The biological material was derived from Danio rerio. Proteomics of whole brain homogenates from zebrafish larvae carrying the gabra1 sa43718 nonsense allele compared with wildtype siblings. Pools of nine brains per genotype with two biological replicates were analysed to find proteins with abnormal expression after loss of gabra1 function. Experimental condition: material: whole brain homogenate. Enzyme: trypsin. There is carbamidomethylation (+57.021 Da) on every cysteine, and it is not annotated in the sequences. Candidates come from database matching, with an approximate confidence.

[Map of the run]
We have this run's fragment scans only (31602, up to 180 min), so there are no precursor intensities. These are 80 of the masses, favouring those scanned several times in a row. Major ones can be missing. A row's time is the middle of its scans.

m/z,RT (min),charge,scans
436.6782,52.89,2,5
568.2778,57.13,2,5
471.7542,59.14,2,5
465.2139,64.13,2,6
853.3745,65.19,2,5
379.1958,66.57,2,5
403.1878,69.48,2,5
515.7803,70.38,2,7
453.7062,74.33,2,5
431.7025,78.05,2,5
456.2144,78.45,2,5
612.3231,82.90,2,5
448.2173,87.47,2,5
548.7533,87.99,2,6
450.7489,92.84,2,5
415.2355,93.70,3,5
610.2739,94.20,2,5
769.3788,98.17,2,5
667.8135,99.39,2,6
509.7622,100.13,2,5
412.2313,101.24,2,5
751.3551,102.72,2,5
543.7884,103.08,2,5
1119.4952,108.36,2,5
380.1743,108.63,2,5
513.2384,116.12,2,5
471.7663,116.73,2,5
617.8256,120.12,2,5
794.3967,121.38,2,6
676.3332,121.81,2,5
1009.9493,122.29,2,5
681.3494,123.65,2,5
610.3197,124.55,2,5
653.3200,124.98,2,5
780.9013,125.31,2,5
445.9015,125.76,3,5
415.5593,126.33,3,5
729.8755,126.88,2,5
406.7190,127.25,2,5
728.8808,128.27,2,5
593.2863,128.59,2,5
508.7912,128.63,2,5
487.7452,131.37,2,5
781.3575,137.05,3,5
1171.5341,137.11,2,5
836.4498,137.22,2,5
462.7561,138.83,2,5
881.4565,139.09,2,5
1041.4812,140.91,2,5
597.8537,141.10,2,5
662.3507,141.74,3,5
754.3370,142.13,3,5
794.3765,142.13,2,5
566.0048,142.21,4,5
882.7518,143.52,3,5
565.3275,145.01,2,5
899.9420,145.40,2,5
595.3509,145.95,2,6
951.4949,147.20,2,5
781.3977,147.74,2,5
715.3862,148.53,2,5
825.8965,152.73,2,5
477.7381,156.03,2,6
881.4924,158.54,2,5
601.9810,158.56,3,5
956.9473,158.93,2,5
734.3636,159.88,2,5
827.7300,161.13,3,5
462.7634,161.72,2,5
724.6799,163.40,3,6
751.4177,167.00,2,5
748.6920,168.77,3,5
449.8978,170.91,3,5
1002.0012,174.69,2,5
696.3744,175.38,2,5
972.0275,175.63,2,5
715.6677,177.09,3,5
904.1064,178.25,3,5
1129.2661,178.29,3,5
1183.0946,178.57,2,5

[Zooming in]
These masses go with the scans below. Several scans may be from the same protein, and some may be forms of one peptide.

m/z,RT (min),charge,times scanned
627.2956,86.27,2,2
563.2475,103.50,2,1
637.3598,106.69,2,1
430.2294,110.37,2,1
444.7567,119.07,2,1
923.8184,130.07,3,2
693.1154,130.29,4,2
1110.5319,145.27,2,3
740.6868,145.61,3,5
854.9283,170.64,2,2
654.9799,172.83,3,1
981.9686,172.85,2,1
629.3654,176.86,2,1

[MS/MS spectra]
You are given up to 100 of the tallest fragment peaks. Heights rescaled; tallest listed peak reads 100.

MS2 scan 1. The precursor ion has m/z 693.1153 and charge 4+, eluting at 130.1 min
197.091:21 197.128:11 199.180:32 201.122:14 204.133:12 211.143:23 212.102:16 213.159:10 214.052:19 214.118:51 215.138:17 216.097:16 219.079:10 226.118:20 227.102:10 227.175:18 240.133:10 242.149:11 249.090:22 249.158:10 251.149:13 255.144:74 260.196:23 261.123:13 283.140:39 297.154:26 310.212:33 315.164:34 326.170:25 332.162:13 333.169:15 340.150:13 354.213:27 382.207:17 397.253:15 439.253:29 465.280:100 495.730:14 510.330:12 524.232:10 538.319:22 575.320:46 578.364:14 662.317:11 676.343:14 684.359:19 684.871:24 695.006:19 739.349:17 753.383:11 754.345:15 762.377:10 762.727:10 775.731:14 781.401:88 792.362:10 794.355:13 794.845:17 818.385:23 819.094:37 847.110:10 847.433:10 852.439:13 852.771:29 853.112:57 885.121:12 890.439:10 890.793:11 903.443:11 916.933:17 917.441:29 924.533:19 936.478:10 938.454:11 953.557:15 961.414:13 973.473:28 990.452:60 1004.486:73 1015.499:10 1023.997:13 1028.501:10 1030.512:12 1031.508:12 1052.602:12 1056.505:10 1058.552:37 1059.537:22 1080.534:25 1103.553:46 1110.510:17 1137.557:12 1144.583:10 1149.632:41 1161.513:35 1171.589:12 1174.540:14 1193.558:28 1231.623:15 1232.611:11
Peptide matches:
#1 VNTLGGEADRLQQTHPQNATQIHLK (prob. 0.90)
Labelled peaks:
b2-NH3 197.091
b2 214.118
y2 260.196
b3-H2O 297.154
b3 315.164
y3 397.253
y4 510.330
y10^2+ 575.320
y21^3+ 781.401
y22^3+ 819.094
y23^3+ 852.771
y23^3+ isotope 853.112
y24^3+ 890.793
y8 924.533
y10 1149.632
y21^2+ 1171.589

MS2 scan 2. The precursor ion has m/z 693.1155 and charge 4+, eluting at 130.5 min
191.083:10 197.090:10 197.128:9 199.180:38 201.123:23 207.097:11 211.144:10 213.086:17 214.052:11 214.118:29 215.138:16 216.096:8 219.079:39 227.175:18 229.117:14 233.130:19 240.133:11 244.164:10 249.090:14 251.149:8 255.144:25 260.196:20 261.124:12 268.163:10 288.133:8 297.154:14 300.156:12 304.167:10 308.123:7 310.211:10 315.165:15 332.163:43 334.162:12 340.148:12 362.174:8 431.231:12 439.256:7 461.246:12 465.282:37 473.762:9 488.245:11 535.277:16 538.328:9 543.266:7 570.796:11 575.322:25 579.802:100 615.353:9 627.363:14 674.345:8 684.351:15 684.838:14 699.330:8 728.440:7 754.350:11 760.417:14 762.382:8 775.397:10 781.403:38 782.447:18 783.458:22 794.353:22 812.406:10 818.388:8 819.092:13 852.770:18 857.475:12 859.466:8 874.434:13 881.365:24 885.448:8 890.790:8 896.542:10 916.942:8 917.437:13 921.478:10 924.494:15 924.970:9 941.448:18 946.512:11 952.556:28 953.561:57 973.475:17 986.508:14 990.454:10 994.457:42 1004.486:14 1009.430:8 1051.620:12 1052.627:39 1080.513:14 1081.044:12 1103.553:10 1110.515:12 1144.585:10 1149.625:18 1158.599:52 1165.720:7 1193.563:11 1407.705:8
The same precursor as scan 1 and at about the same time. The peaks in common include scan 1's b3, y2, y10, y10^2+, y21^3+, y22^3+, y23^3+ and y24^3+.
Peptide matches:
#1 VNTLGGEADRLQQTHPQNATQIHLK (prob. 0.90)
Labelled peaks:
b2-NH3 197.090
b2 214.118
y2 260.196
b3-H2O 297.154
b3 315.165
y10^2+ 575.322
y20^3+ 762.382
y21^3+ 781.403
y22^3+ 819.092
y23^3+ 852.770
y24^3+ 890.790
y10 1149.625

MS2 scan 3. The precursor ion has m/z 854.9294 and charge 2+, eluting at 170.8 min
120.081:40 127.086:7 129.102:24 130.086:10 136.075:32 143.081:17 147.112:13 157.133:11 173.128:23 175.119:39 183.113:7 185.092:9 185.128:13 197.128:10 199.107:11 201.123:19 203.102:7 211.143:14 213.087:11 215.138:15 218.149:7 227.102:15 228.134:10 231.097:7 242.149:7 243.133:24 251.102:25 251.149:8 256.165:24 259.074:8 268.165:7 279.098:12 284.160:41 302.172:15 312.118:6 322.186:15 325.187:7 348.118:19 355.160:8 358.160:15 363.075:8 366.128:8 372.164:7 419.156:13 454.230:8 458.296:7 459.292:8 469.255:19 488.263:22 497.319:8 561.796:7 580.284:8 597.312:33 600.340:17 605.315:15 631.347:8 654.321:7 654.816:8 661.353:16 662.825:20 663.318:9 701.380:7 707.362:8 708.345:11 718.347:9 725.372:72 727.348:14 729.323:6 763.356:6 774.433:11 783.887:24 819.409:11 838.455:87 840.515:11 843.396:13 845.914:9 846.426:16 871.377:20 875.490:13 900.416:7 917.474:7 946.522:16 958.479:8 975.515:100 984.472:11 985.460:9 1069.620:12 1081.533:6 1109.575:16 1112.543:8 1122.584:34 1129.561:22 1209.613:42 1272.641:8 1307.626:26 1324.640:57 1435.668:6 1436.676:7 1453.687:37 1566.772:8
Peptide matches:
#1 AALEDSFHLQQFFR (prob. 0.99)
Labelled peaks:
imm F 120.081
b2 143.081
internal AL-CO 157.133
y1 175.119
internal AL 185.128
internal LE-CO 215.138
internal LQ 242.149
internal LE 243.133
internal HL 251.149
b3 256.165
y2 322.186
internal LED 358.160
internal SFH 372.164
y3 469.255
y7^2+ 488.263
y8^2+ 561.796
y4-NH3 580.284
y4 597.312
y9^2+ 605.315
y10^2+ 662.825
y5-NH3 708.345
y11-H2O^2+ 718.347
y5 725.372
y11^2+ 727.348
y12^2+ 783.887
y13^2+ 819.409
y6 838.455
precursor-H2O^2+ 845.914
y7-NH3 958.479
y7 975.515
b9 984.472
b10 1112.543
y8 1122.584
y9 1209.613
y10-NH3 1307.626
y10 1324.640
y11-H2O 1435.668
y11-H2O isotope 1436.676
y11 1453.687
y12 1566.772
Further peaks fit a co-eluting peptide: DYSAYYATISDLQAK/2 at m/z 854.90, with y1 147.112, y2 218.149, b2 279.098, b3 366.128, y4 459.292, y6 661.353, y7 774.433, y9 946.522, y10 1109.575, y11 1272.641

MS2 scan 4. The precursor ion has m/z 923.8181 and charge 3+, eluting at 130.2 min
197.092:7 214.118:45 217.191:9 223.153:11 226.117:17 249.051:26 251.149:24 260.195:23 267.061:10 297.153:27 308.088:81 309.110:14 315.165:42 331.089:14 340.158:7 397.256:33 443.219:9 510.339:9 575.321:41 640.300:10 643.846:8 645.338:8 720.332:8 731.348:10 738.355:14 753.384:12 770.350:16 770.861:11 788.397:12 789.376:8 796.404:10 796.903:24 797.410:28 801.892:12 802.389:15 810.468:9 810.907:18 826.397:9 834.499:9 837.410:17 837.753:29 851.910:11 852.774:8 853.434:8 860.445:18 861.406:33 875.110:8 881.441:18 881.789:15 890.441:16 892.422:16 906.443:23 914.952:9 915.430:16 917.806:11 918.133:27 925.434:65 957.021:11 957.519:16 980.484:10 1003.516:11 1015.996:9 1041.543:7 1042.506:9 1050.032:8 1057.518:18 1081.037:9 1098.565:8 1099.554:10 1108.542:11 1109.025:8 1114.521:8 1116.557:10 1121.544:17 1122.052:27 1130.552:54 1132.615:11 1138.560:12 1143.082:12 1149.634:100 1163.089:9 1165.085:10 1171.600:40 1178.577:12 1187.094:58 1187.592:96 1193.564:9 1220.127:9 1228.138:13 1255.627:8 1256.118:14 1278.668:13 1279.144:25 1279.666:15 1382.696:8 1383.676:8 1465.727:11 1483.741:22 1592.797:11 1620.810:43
Same neutral mass as scan 1, in a different charge state and at about the same time. The peaks in common include scan 1's b3, y2, y3, y4, y10, y10^2+, y21^2+ and y23^3+.
Peptide matches:
#1 VNTLGGEADRLQQTHPQNATQIHLK (prob. 0.99)
Labelled peaks:
b2-NH3 197.092
b2 214.118
internal IH-CO 223.153
internal PQ 226.117
internal IH 251.149
y2 260.195
b3-H2O 297.153
b3 315.165
internal PQN 340.158
y3 397.256
y4 510.339
y10^2+ 575.321
internal PQNATQ 640.300
y11^2+ 643.846
b15-H2O^2+ 801.892
b15-NH3^2+ 802.389
b15^2+ 810.907
y23^3+ 852.774
b17-NH3^2+ 914.952
precursor-H2O^3+ 917.806
precursor-NH3^3+ 918.133
y16^2+ 957.021
y16^2+ isotope 957.519
b18^2+ 980.484
b19^2+ 1015.996
y18-NH3^2+ 1041.543
b20-H2O^2+ 1057.518
b21-H2O^2+ 1121.544
b21-NH3^2+ 1122.052
b21^2+ 1130.552
y10-NH3 1132.615
y20^2+ 1143.082
y10 1149.634
y21-NH3^2+ 1163.089
y21^2+ 1171.600
b22-NH3^2+ 1178.577
b22^2+ 1187.094
b22^2+ isotope 1187.592
y22^2+ 1228.138
b23^2+ 1255.627
y23^2+ 1278.668
b13 1382.696
b14-H2O 1465.727
b14 1483.741
b15 1620.810

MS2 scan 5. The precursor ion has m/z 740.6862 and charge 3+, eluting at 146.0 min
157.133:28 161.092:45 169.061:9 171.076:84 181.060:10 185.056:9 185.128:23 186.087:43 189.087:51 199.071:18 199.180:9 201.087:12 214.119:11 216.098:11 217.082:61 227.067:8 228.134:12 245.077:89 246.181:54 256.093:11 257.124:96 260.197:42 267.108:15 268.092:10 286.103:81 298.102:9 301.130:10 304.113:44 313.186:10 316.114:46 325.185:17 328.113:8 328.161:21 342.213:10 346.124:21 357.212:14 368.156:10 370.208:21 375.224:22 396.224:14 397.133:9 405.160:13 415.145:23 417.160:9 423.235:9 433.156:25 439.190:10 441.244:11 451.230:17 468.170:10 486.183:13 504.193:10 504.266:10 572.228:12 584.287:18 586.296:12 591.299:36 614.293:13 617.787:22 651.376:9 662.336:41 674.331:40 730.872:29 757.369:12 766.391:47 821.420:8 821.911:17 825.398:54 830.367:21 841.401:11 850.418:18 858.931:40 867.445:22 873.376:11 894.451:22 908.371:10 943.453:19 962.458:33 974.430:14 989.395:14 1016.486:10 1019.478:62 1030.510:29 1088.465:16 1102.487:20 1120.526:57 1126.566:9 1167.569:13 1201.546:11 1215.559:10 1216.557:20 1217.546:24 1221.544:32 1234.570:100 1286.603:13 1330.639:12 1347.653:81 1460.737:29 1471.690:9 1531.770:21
Peptide matches:
#1 STDEAGQALLNTGHYASEEVK (prob. 0.99)
Labelled peaks:
internal AL-CO 157.133
a2 161.092
b2-H2O 171.076
internal AL 185.128
internal GQ 186.087
b2 189.087
internal TD-H2O 199.071
internal EA 201.087
internal NT 216.098
internal TD 217.082
internal DE-H2O 227.067
internal LN 228.134
internal DE 245.077
y2 246.181
internal AGQ 257.124
b3-H2O 286.103
internal DEA-H2O 298.102
internal HY 301.130
b3 304.113
internal QAL 313.186
internal DEA 316.114
internal TDE-H2O 328.113
internal AGQA 328.161
internal TDE 346.124
y3-H2O 357.212
internal GQAL 370.208
y3 375.224
a4 405.160
b4-H2O 415.145
internal TDEA 417.160
b4 433.156
b5-H2O 486.183
b5 504.193
y4 504.266
y5 591.299
y11^2+ 617.787
y6 662.336
y12^2+ 674.331
y13^2+ 730.872
y14^2+ 766.391
y15-H2O^2+ 821.420
y15-NH3^2+ 821.911
y7 825.398
y16-NH3^2+ 850.418
y16^2+ 858.931
y17^2+ 894.451
y8 962.458
y19^2+ 1016.486
y9 1019.478
y10 1120.526
y11-H2O 1216.557
y11-NH3 1217.546
y11 1234.570
y12 1347.653
y13 1460.737
y14 1531.770

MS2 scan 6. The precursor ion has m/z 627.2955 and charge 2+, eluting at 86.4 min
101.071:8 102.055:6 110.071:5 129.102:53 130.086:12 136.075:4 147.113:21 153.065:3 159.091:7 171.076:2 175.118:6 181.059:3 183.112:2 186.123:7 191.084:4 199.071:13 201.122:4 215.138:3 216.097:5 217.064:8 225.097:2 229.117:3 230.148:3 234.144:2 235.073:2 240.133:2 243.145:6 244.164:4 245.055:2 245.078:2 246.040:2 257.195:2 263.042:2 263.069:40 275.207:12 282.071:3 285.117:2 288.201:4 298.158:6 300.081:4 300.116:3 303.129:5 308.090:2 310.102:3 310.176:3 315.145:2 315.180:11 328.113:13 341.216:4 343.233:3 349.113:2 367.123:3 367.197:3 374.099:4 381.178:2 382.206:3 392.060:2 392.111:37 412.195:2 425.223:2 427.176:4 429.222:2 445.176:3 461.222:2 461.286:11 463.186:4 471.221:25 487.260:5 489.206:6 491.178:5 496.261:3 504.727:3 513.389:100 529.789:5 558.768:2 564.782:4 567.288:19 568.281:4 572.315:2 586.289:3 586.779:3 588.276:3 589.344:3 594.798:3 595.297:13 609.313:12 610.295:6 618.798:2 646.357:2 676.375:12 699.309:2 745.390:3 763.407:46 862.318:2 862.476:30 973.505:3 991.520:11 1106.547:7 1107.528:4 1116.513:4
Peptide matches:
#1 M[Oxidation]DEVSSQWKK (prob. 0.99)
Labelled peaks:
imm Q 101.071
imm E 102.055
y1-H2O 129.102
y1-NH3 130.086
y1 147.113
imm W 159.091
b2-CH4SO 199.071
a2 235.073
b2-H2O 245.055
y2-H2O 257.195
b2 263.069
y2 275.207
internal SSQ-H2O 285.117
internal SSQ 303.129
b3-CH4SO 328.113
b3-H2O 374.099
y6^2+ 382.206
b3 392.111
y3 461.286
a4 463.186
y8-H2O^2+ 487.260
internal SSQW 489.206
b4 491.178
y8^2+ 496.261
y4-NH3 572.315
y4 589.344
precursor-CH4SO^2+ 595.297
y5 676.375
y6-H2O 745.390
y6 763.407
y7 862.476
y8-H2O 973.505
y8 991.520
y9 1106.547

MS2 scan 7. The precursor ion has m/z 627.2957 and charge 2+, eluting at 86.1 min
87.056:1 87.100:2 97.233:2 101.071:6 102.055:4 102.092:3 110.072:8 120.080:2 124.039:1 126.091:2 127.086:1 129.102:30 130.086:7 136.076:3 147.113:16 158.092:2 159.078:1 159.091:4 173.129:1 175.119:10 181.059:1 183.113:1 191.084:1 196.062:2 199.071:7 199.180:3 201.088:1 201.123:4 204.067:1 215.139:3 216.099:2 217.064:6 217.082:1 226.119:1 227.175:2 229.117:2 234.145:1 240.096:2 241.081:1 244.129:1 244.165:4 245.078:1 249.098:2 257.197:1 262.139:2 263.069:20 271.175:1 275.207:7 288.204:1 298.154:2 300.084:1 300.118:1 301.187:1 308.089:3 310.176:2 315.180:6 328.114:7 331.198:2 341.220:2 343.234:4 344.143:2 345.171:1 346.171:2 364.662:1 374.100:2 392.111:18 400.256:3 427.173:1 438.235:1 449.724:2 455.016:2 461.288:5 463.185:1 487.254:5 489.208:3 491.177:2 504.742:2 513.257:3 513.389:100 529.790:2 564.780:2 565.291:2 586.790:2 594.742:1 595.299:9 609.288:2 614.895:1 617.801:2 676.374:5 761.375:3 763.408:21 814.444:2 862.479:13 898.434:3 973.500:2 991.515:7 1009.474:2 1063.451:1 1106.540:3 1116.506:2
The same precursor as scan 6 and at about the same time. Shared peaks include scan 6's y1, y2, y3, y5, y6, y7, y8 and y9.
Peptide matches:
#1 M[Oxidation]DEVSSQWKK (prob. 0.99)
Labelled peaks:
imm Q 101.071
imm E 102.055
y1-H2O 129.102
y1-NH3 130.086
y1 147.113
imm W 159.091
b2-CH4SO 199.071
y2-H2O 257.197
b2 263.069
y2 275.207
b3-CH4SO 328.114
internal DEV 344.143
b3-H2O 374.100
b3 392.111
y3 461.288
a4 463.185
y8-H2O^2+ 487.254
internal SSQW 489.208
b4 491.177
y5 676.374
y6 763.408
y7 862.479
y8-H2O 973.500
y8 991.515
y9 1106.540

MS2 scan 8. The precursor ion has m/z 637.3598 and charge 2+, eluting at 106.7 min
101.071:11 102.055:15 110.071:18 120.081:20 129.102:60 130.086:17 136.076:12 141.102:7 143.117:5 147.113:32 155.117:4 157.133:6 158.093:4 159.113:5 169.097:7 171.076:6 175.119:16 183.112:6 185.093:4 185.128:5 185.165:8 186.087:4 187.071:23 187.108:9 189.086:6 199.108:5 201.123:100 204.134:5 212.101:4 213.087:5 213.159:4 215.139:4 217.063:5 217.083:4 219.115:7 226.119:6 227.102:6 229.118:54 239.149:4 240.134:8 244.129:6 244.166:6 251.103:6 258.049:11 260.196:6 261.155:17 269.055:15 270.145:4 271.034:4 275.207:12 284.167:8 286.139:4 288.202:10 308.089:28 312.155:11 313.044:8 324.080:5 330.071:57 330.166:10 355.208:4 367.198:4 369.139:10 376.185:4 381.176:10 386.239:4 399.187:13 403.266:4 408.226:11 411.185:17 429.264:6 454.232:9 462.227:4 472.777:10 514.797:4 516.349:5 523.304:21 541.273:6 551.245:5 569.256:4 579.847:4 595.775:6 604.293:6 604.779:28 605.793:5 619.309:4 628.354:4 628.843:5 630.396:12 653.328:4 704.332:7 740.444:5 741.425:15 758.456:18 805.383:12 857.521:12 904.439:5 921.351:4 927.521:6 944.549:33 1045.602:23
Peptide matches:
#1 DLTSVQNLQKK (prob. 0.99)
Labelled peaks:
imm Q 101.071
y1-H2O 129.102
y1-NH3 130.086
y1 147.113
a2 201.123
b2 229.118
y2 275.207
b3-H2O 312.155
b3 330.166
y3-NH3 386.239
b4-H2O 399.187
y3 403.266
y7^2+ 429.264
y8^2+ 472.777
y9-NH3^2+ 514.797
y4 516.349
y9^2+ 523.304
y10^2+ 579.847
precursor-H2O^2+ 628.354
precursor-NH3^2+ 628.843
y5 630.396
y6-NH3 741.425
y6 758.456
y7 857.521
y8-NH3 927.521
y8 944.549
y9 1045.602

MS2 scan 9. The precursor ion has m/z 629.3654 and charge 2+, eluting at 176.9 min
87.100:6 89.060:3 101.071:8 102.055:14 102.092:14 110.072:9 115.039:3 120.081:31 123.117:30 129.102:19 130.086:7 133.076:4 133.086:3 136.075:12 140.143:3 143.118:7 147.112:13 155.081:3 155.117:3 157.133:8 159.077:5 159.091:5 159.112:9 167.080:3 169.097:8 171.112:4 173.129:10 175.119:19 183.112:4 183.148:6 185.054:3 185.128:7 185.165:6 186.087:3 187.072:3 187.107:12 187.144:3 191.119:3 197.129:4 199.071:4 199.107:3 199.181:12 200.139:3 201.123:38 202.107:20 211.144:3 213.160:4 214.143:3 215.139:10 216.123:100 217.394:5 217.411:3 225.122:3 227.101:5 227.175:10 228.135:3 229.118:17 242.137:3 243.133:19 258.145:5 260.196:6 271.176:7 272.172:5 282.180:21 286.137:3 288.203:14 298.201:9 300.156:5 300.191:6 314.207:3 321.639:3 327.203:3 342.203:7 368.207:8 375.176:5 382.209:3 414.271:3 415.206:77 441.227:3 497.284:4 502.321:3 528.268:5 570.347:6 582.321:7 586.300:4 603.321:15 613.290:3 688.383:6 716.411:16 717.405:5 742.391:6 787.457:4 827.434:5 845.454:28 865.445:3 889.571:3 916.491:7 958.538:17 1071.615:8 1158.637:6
Peptide matches:
#1 VSLLELWELR (prob. 0.99)
Labelled peaks:
imm E 102.055
imm W 159.091
a2 159.112
b2-H2O 169.097
y1 175.119
b2 187.107
y2-NH3 271.176
b3-H2O 282.180
y2 288.203
b3 300.191
internal SLL 314.207
y4-NH3 586.300
y4 603.321
y5 716.411
y6-H2O 827.434
y6 845.454
y7 958.538
y8 1071.615
y9 1158.637

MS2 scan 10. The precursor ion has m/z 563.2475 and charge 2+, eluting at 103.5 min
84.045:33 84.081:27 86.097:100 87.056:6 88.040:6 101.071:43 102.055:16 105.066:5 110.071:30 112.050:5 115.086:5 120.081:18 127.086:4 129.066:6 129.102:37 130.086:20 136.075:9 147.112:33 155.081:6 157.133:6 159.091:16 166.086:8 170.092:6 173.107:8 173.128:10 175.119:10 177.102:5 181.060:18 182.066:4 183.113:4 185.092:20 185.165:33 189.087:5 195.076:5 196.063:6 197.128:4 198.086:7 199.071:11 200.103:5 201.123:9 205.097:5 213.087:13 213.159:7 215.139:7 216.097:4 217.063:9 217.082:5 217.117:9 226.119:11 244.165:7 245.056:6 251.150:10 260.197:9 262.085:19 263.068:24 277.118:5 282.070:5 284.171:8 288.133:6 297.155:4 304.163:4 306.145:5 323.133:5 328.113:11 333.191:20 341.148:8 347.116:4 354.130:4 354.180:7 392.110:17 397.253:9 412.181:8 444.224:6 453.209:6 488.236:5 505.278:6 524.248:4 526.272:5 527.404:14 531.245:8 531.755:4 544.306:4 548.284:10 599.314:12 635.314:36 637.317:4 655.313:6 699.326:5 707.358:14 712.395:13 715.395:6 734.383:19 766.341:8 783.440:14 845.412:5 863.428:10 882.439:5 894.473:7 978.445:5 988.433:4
Relative to scan 6, this peptide measures about 128.10 Da lighter. Recurring here: scan 6's b2, b3 and y1. Moved by the same mass: that scan's y3 to 333.191 (y2 here), y5 to 548.284 (y4 here), y6 to 635.314 (y5 here), y7 to 734.383 (y6 here), y8 to 863.428 (y7 here).
Peptide matches:
#1 M[Oxidation]DEVSSQWK (prob. 0.99)
Labelled peaks:
imm E-H2O 84.045
imm K-NH3 84.081
imm D 88.040
imm Q 101.071
imm E 102.055
y1-H2O 129.102
y1-NH3 130.086
y1 147.112
imm W 159.091
b2-CH4SO 199.071
b2-H2O 245.056
b2 263.068
b3-CH4SO 328.113
y2 333.191
b3 392.110
y3-NH3 444.224
precursor-CH4SO^2+ 531.245
y4 548.284
y5 635.314
y6 734.383
y7-H2O 845.412
y7 863.428
y8 978.445

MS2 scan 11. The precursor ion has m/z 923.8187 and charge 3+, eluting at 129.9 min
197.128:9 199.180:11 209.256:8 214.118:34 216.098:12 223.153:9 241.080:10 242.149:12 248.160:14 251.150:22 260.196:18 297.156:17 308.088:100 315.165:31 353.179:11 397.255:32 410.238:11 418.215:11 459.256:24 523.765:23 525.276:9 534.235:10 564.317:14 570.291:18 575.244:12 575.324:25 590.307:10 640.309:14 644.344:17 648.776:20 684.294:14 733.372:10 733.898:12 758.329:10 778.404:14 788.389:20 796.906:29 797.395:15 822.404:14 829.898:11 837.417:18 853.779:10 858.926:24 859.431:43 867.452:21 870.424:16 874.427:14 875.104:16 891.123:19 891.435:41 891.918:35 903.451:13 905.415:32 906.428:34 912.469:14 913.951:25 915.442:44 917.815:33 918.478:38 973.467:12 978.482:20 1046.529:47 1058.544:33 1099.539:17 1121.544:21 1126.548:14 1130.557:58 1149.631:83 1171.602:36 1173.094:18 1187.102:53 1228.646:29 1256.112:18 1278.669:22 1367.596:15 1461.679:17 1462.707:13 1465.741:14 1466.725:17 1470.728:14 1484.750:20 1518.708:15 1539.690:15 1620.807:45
Same neutral mass as scan 2, in a different charge state. Shared peaks include scan 2's b2, b3, y2, y10 and y10^2+.
Peptide matches:
#1 VNTLGGEADRLQQTHPQNATQIHLK (prob. 0.90)
Labelled peaks:
b2 214.118
y2 260.196
b3-H2O 297.156
b3 315.165
y3 397.255
b4-H2O 410.238
y10^2+ 575.324
b14-H2O^2+ 733.372
b16^2+ 859.431
precursor-H2O^3+ 917.815
b21-H2O^2+ 1121.544
b21^2+ 1130.557
y10 1149.631
y21^2+ 1171.602
b22^2+ 1187.102
y23^2+ 1278.669
b14-H2O 1465.741
b14-NH3 1466.725
b15 1620.807

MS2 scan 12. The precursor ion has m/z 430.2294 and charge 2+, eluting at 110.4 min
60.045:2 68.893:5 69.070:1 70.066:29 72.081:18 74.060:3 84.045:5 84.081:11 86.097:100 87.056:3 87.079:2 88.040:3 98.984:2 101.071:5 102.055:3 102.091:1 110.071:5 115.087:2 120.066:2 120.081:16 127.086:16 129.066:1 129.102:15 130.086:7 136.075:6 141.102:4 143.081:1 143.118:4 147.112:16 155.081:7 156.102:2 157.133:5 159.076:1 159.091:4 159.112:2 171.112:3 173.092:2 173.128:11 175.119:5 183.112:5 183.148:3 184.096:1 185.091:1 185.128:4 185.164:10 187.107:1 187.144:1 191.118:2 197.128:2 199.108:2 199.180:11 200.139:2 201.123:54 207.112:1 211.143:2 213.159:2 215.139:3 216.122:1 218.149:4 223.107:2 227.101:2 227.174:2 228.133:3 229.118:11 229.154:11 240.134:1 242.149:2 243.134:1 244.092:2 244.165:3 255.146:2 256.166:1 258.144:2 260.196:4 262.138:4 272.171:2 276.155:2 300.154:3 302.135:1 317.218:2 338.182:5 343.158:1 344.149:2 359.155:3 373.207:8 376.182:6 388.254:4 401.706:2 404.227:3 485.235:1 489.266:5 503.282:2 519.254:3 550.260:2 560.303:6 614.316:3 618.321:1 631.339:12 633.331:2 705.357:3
Peptide matches:
#1 DLAALNDK (prob. 0.99)
Labelled peaks:
imm K-NH3 84.081
imm L/I 86.097
imm N 87.056
a1 88.040
y1-H2O 129.102
y1-NH3 130.086
y1 147.112
a2 201.123
b2 229.118
internal LAA 256.166
y2 262.138
b3 300.154
internal LND 343.158
y3-NH3 359.155
y3 376.182
y4 489.266
y5 560.303
y6-NH3 614.316
y6 631.339
Further peaks fit a co-eluting peptide: GPSVDWAK/2 at m/z 430.22, with b2 155.081, y2 218.149, y3 404.227, y4 519.254, y5 618.321, y6 705.357

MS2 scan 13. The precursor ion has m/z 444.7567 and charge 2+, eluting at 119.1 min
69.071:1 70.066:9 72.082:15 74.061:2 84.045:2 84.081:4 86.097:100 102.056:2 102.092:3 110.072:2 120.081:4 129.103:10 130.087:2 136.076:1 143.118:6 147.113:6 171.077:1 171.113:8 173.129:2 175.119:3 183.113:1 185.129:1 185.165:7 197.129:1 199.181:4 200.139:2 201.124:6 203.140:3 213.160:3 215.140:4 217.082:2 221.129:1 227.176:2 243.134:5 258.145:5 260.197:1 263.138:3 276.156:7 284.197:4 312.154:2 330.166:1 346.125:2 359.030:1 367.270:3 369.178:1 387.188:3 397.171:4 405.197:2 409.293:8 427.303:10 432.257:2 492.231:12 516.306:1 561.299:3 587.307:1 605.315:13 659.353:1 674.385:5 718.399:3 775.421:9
Peptide matches:
#1 LGILSEEK (prob. 0.99)
Labelled peaks:
imm E-H2O 84.045
imm K-NH3 84.081
imm L/I 86.097
imm E 102.056
y1-H2O 129.103
y1-NH3 130.087
a2 143.118
y1 147.113
b2 171.113
internal LS-CO 173.129
internal LS-H2O 183.113
internal IL-CO 199.181
internal LS 201.124
internal SE 217.082
internal IL 227.176
y2-H2O 258.145
y2 276.156
b3 284.197
internal LSE-H2O 312.154
internal LSE 330.166
internal SEE 346.125
y3-H2O 387.188
y3 405.197
y4 492.231
y5-H2O 587.307
y5 605.315
y6 718.399
y7 775.421

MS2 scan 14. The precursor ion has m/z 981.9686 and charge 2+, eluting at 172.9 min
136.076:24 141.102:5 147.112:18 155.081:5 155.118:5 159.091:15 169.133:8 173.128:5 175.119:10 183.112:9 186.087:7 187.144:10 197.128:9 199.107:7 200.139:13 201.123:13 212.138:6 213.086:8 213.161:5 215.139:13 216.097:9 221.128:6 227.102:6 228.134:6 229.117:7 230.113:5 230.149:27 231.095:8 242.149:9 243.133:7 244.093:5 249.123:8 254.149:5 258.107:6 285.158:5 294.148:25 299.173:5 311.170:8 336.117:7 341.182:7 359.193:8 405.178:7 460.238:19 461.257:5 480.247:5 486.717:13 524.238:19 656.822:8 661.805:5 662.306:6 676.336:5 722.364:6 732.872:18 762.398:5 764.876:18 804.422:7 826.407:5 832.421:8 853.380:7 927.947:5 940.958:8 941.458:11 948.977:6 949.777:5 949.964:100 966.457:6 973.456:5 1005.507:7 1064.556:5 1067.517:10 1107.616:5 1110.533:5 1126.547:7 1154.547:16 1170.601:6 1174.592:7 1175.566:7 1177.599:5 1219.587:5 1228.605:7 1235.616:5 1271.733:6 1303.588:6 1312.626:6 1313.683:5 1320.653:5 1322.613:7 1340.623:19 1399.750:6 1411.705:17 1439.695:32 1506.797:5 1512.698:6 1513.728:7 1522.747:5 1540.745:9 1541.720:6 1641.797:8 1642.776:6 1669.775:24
Peptide matches:
#1 FTADFRDLTSWVTEM[Oxidation]K (prob. 0.99)
Labelled peaks:
y1 147.112
imm W 159.091
a2 221.128
y2-CH4SO 230.149
b2 249.123
y2 294.148
y3-CH4SO 359.193
y3-H2O 405.178
y4-CH4SO 460.238
y4 524.238
b11-H2O^2+ 661.805
b11-NH3^2+ 662.306
y12-CH4SO^2+ 732.872
y12^2+ 764.876
y7-CH4SO 832.421
b7 853.380
precursor-CH4SO^2+ 949.964
b8 966.457
precursor-NH3^2+ 973.456
b9 1067.517
a10 1126.547
b10 1154.547
a11 1312.626
b11-H2O 1322.613
b11 1340.623
a12 1411.705
b12 1439.695
b13-H2O 1522.747
b13 1540.745
a14 1641.797
b14 1669.775

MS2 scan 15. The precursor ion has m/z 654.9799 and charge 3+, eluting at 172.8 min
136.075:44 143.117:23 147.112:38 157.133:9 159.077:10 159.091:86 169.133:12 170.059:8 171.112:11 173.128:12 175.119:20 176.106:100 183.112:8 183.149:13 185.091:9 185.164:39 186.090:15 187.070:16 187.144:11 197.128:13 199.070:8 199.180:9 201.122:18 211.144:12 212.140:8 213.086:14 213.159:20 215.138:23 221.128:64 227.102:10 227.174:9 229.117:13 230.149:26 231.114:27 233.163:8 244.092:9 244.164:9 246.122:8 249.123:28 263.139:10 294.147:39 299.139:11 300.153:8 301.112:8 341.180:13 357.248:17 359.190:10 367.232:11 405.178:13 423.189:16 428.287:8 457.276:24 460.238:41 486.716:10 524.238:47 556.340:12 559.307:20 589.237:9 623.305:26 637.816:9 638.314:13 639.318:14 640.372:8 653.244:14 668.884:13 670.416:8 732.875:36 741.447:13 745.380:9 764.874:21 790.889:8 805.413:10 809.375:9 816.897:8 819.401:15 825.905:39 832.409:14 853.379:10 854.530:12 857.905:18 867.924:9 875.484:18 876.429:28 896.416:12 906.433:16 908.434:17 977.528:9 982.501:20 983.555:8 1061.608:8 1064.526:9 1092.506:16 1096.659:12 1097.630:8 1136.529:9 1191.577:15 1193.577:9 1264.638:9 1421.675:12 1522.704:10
Same neutral mass as scan 14, in a different charge state and at about the same time. Shared peaks include that scan's b2, b7, y1, y2, y4 and y12^2+.
Peptide matches:
#1 FTADFRDLTSWVTEM[Oxidation]K (prob. 0.99)
Labelled peaks:
y1 147.112
imm W 159.091
a2 221.128
y2-CH4SO 230.149
b2-H2O 231.114
b2 249.123
y2 294.147
y3-CH4SO 359.190
y3-H2O 405.178
y3 423.189
y4-CH4SO 460.238
y4 524.238
y5-CH4SO 559.307
y5 623.305
y12-CH4SO^2+ 732.875
y6-CH4SO 745.380
y12^2+ 764.874
y14-CH4SO^2+ 825.905
b7 853.379
y14^2+ 857.905
y15-CH4SO^2+ 876.429
y7 896.416
y15^2+ 908.434
b10-H2O 1136.529
b12-H2O 1421.675

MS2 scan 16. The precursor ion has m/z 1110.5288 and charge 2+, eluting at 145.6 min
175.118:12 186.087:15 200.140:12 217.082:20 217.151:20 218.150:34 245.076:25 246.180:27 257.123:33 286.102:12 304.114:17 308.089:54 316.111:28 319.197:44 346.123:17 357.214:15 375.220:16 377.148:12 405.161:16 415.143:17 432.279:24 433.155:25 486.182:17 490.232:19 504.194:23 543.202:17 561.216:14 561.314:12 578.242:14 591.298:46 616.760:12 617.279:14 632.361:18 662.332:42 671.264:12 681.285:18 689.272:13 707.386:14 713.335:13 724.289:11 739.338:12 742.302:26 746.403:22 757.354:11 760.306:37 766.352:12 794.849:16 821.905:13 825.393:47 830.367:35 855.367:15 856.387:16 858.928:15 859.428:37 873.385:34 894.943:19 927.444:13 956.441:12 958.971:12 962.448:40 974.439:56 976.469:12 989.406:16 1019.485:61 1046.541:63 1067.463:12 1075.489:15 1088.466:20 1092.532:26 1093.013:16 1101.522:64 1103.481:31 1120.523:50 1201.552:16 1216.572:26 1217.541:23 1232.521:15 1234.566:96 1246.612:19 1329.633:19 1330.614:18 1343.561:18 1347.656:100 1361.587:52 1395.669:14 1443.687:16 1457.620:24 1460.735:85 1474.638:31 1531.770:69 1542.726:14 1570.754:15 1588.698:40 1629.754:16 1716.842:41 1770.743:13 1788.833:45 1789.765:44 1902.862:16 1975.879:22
The same neutral mass as scan 5, at another charge and at about the same time. Shared peaks include scan 5's y8, y9, y10, y11, y12, y13, y14 and y16^2+.
Peptide matches:
#1 STDEAGQALLNTGHYASEEVK (prob. 0.99)
Labelled peaks:
internal GQ 186.087
internal TD 217.082
internal DE 245.076
y2 246.180
internal AGQ 257.123
b3-H2O 286.102
b3 304.114
internal DEA 316.111
internal TDE 346.123
y3-H2O 357.214
y3 375.220
a4 405.161
b4-H2O 415.143
b4 433.155
b5-H2O 486.182
b5 504.194
b6-H2O 543.202
b6 561.216
y5 591.298
y6 662.332
b7-H2O 671.264
b7 689.272
b8-H2O 742.302
b8 760.306
y15-NH3^2+ 821.905
y7 825.393
b9-H2O 855.367
y16^2+ 858.928
b9 873.385
y18^2+ 958.971
y8 962.448
y9 1019.485
precursor-H2O^2+ 1101.522
y10-NH3 1103.481
y10 1120.523
b12 1201.552
y11-H2O 1216.572
y11-NH3 1217.541
y11 1234.566
y12-H2O 1329.633
y12-NH3 1330.614
y12 1347.656
b14 1395.669
y13-NH3 1443.687
y13 1460.735
y14 1531.770
b16 1629.754
y16 1716.842
Further peaks fit a co-eluting peptide: ETTERLEDEEEINAELTAK/2 at m/z 1110.53, with y2 218.150, y3 319.197, y4 432.279, y6 632.361, y7 746.403, b8 974.439, b10 1232.521, y11 1246.612, b13 1588.698

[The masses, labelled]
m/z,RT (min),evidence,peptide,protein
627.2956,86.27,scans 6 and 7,M[Oxidation]DEVSSQWKK,sptan1
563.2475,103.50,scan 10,M[Oxidation]DEVSSQWK,sptan1
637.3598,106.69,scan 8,DLTSVQNLQKK,sptan1
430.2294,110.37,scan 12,DLAALNDK,sptan1
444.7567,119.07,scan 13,LGILSEEK,sptan1
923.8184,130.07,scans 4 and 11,VNTLGGEADRLQQTHPQNATQIHLK,sptan1
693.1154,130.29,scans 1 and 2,VNTLGGEADRLQQTHPQNATQIHLK,sptan1
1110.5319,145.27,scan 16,STDEAGQALLNTGHYASEEVK,sptan1
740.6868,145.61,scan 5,STDEAGQALLNTGHYASEEVK,sptan1
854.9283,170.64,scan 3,AALEDSFHLQQFFR,sptan1
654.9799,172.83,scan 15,FTADFRDLTSWVTEM[Oxidation]K,sptan1
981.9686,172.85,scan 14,FTADFRDLTSWVTEM[Oxidation]K,sptan1
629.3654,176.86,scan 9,VSLLELWELR,sptan1

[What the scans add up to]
- Scans 1, 2, 3, 4, 5, 6, 7, 8, 9, 10, 11, 12, 13, 14, 15 and 16: 10 peptides of Spectrin alpha chain, non-erythrocytic 1 (sptan1, A0A8M9PQF2). These scans cover residues 303-335, 366-381, 419-439, 442-459, 567-580, 653-662 and 709-719 of its 2501 residues.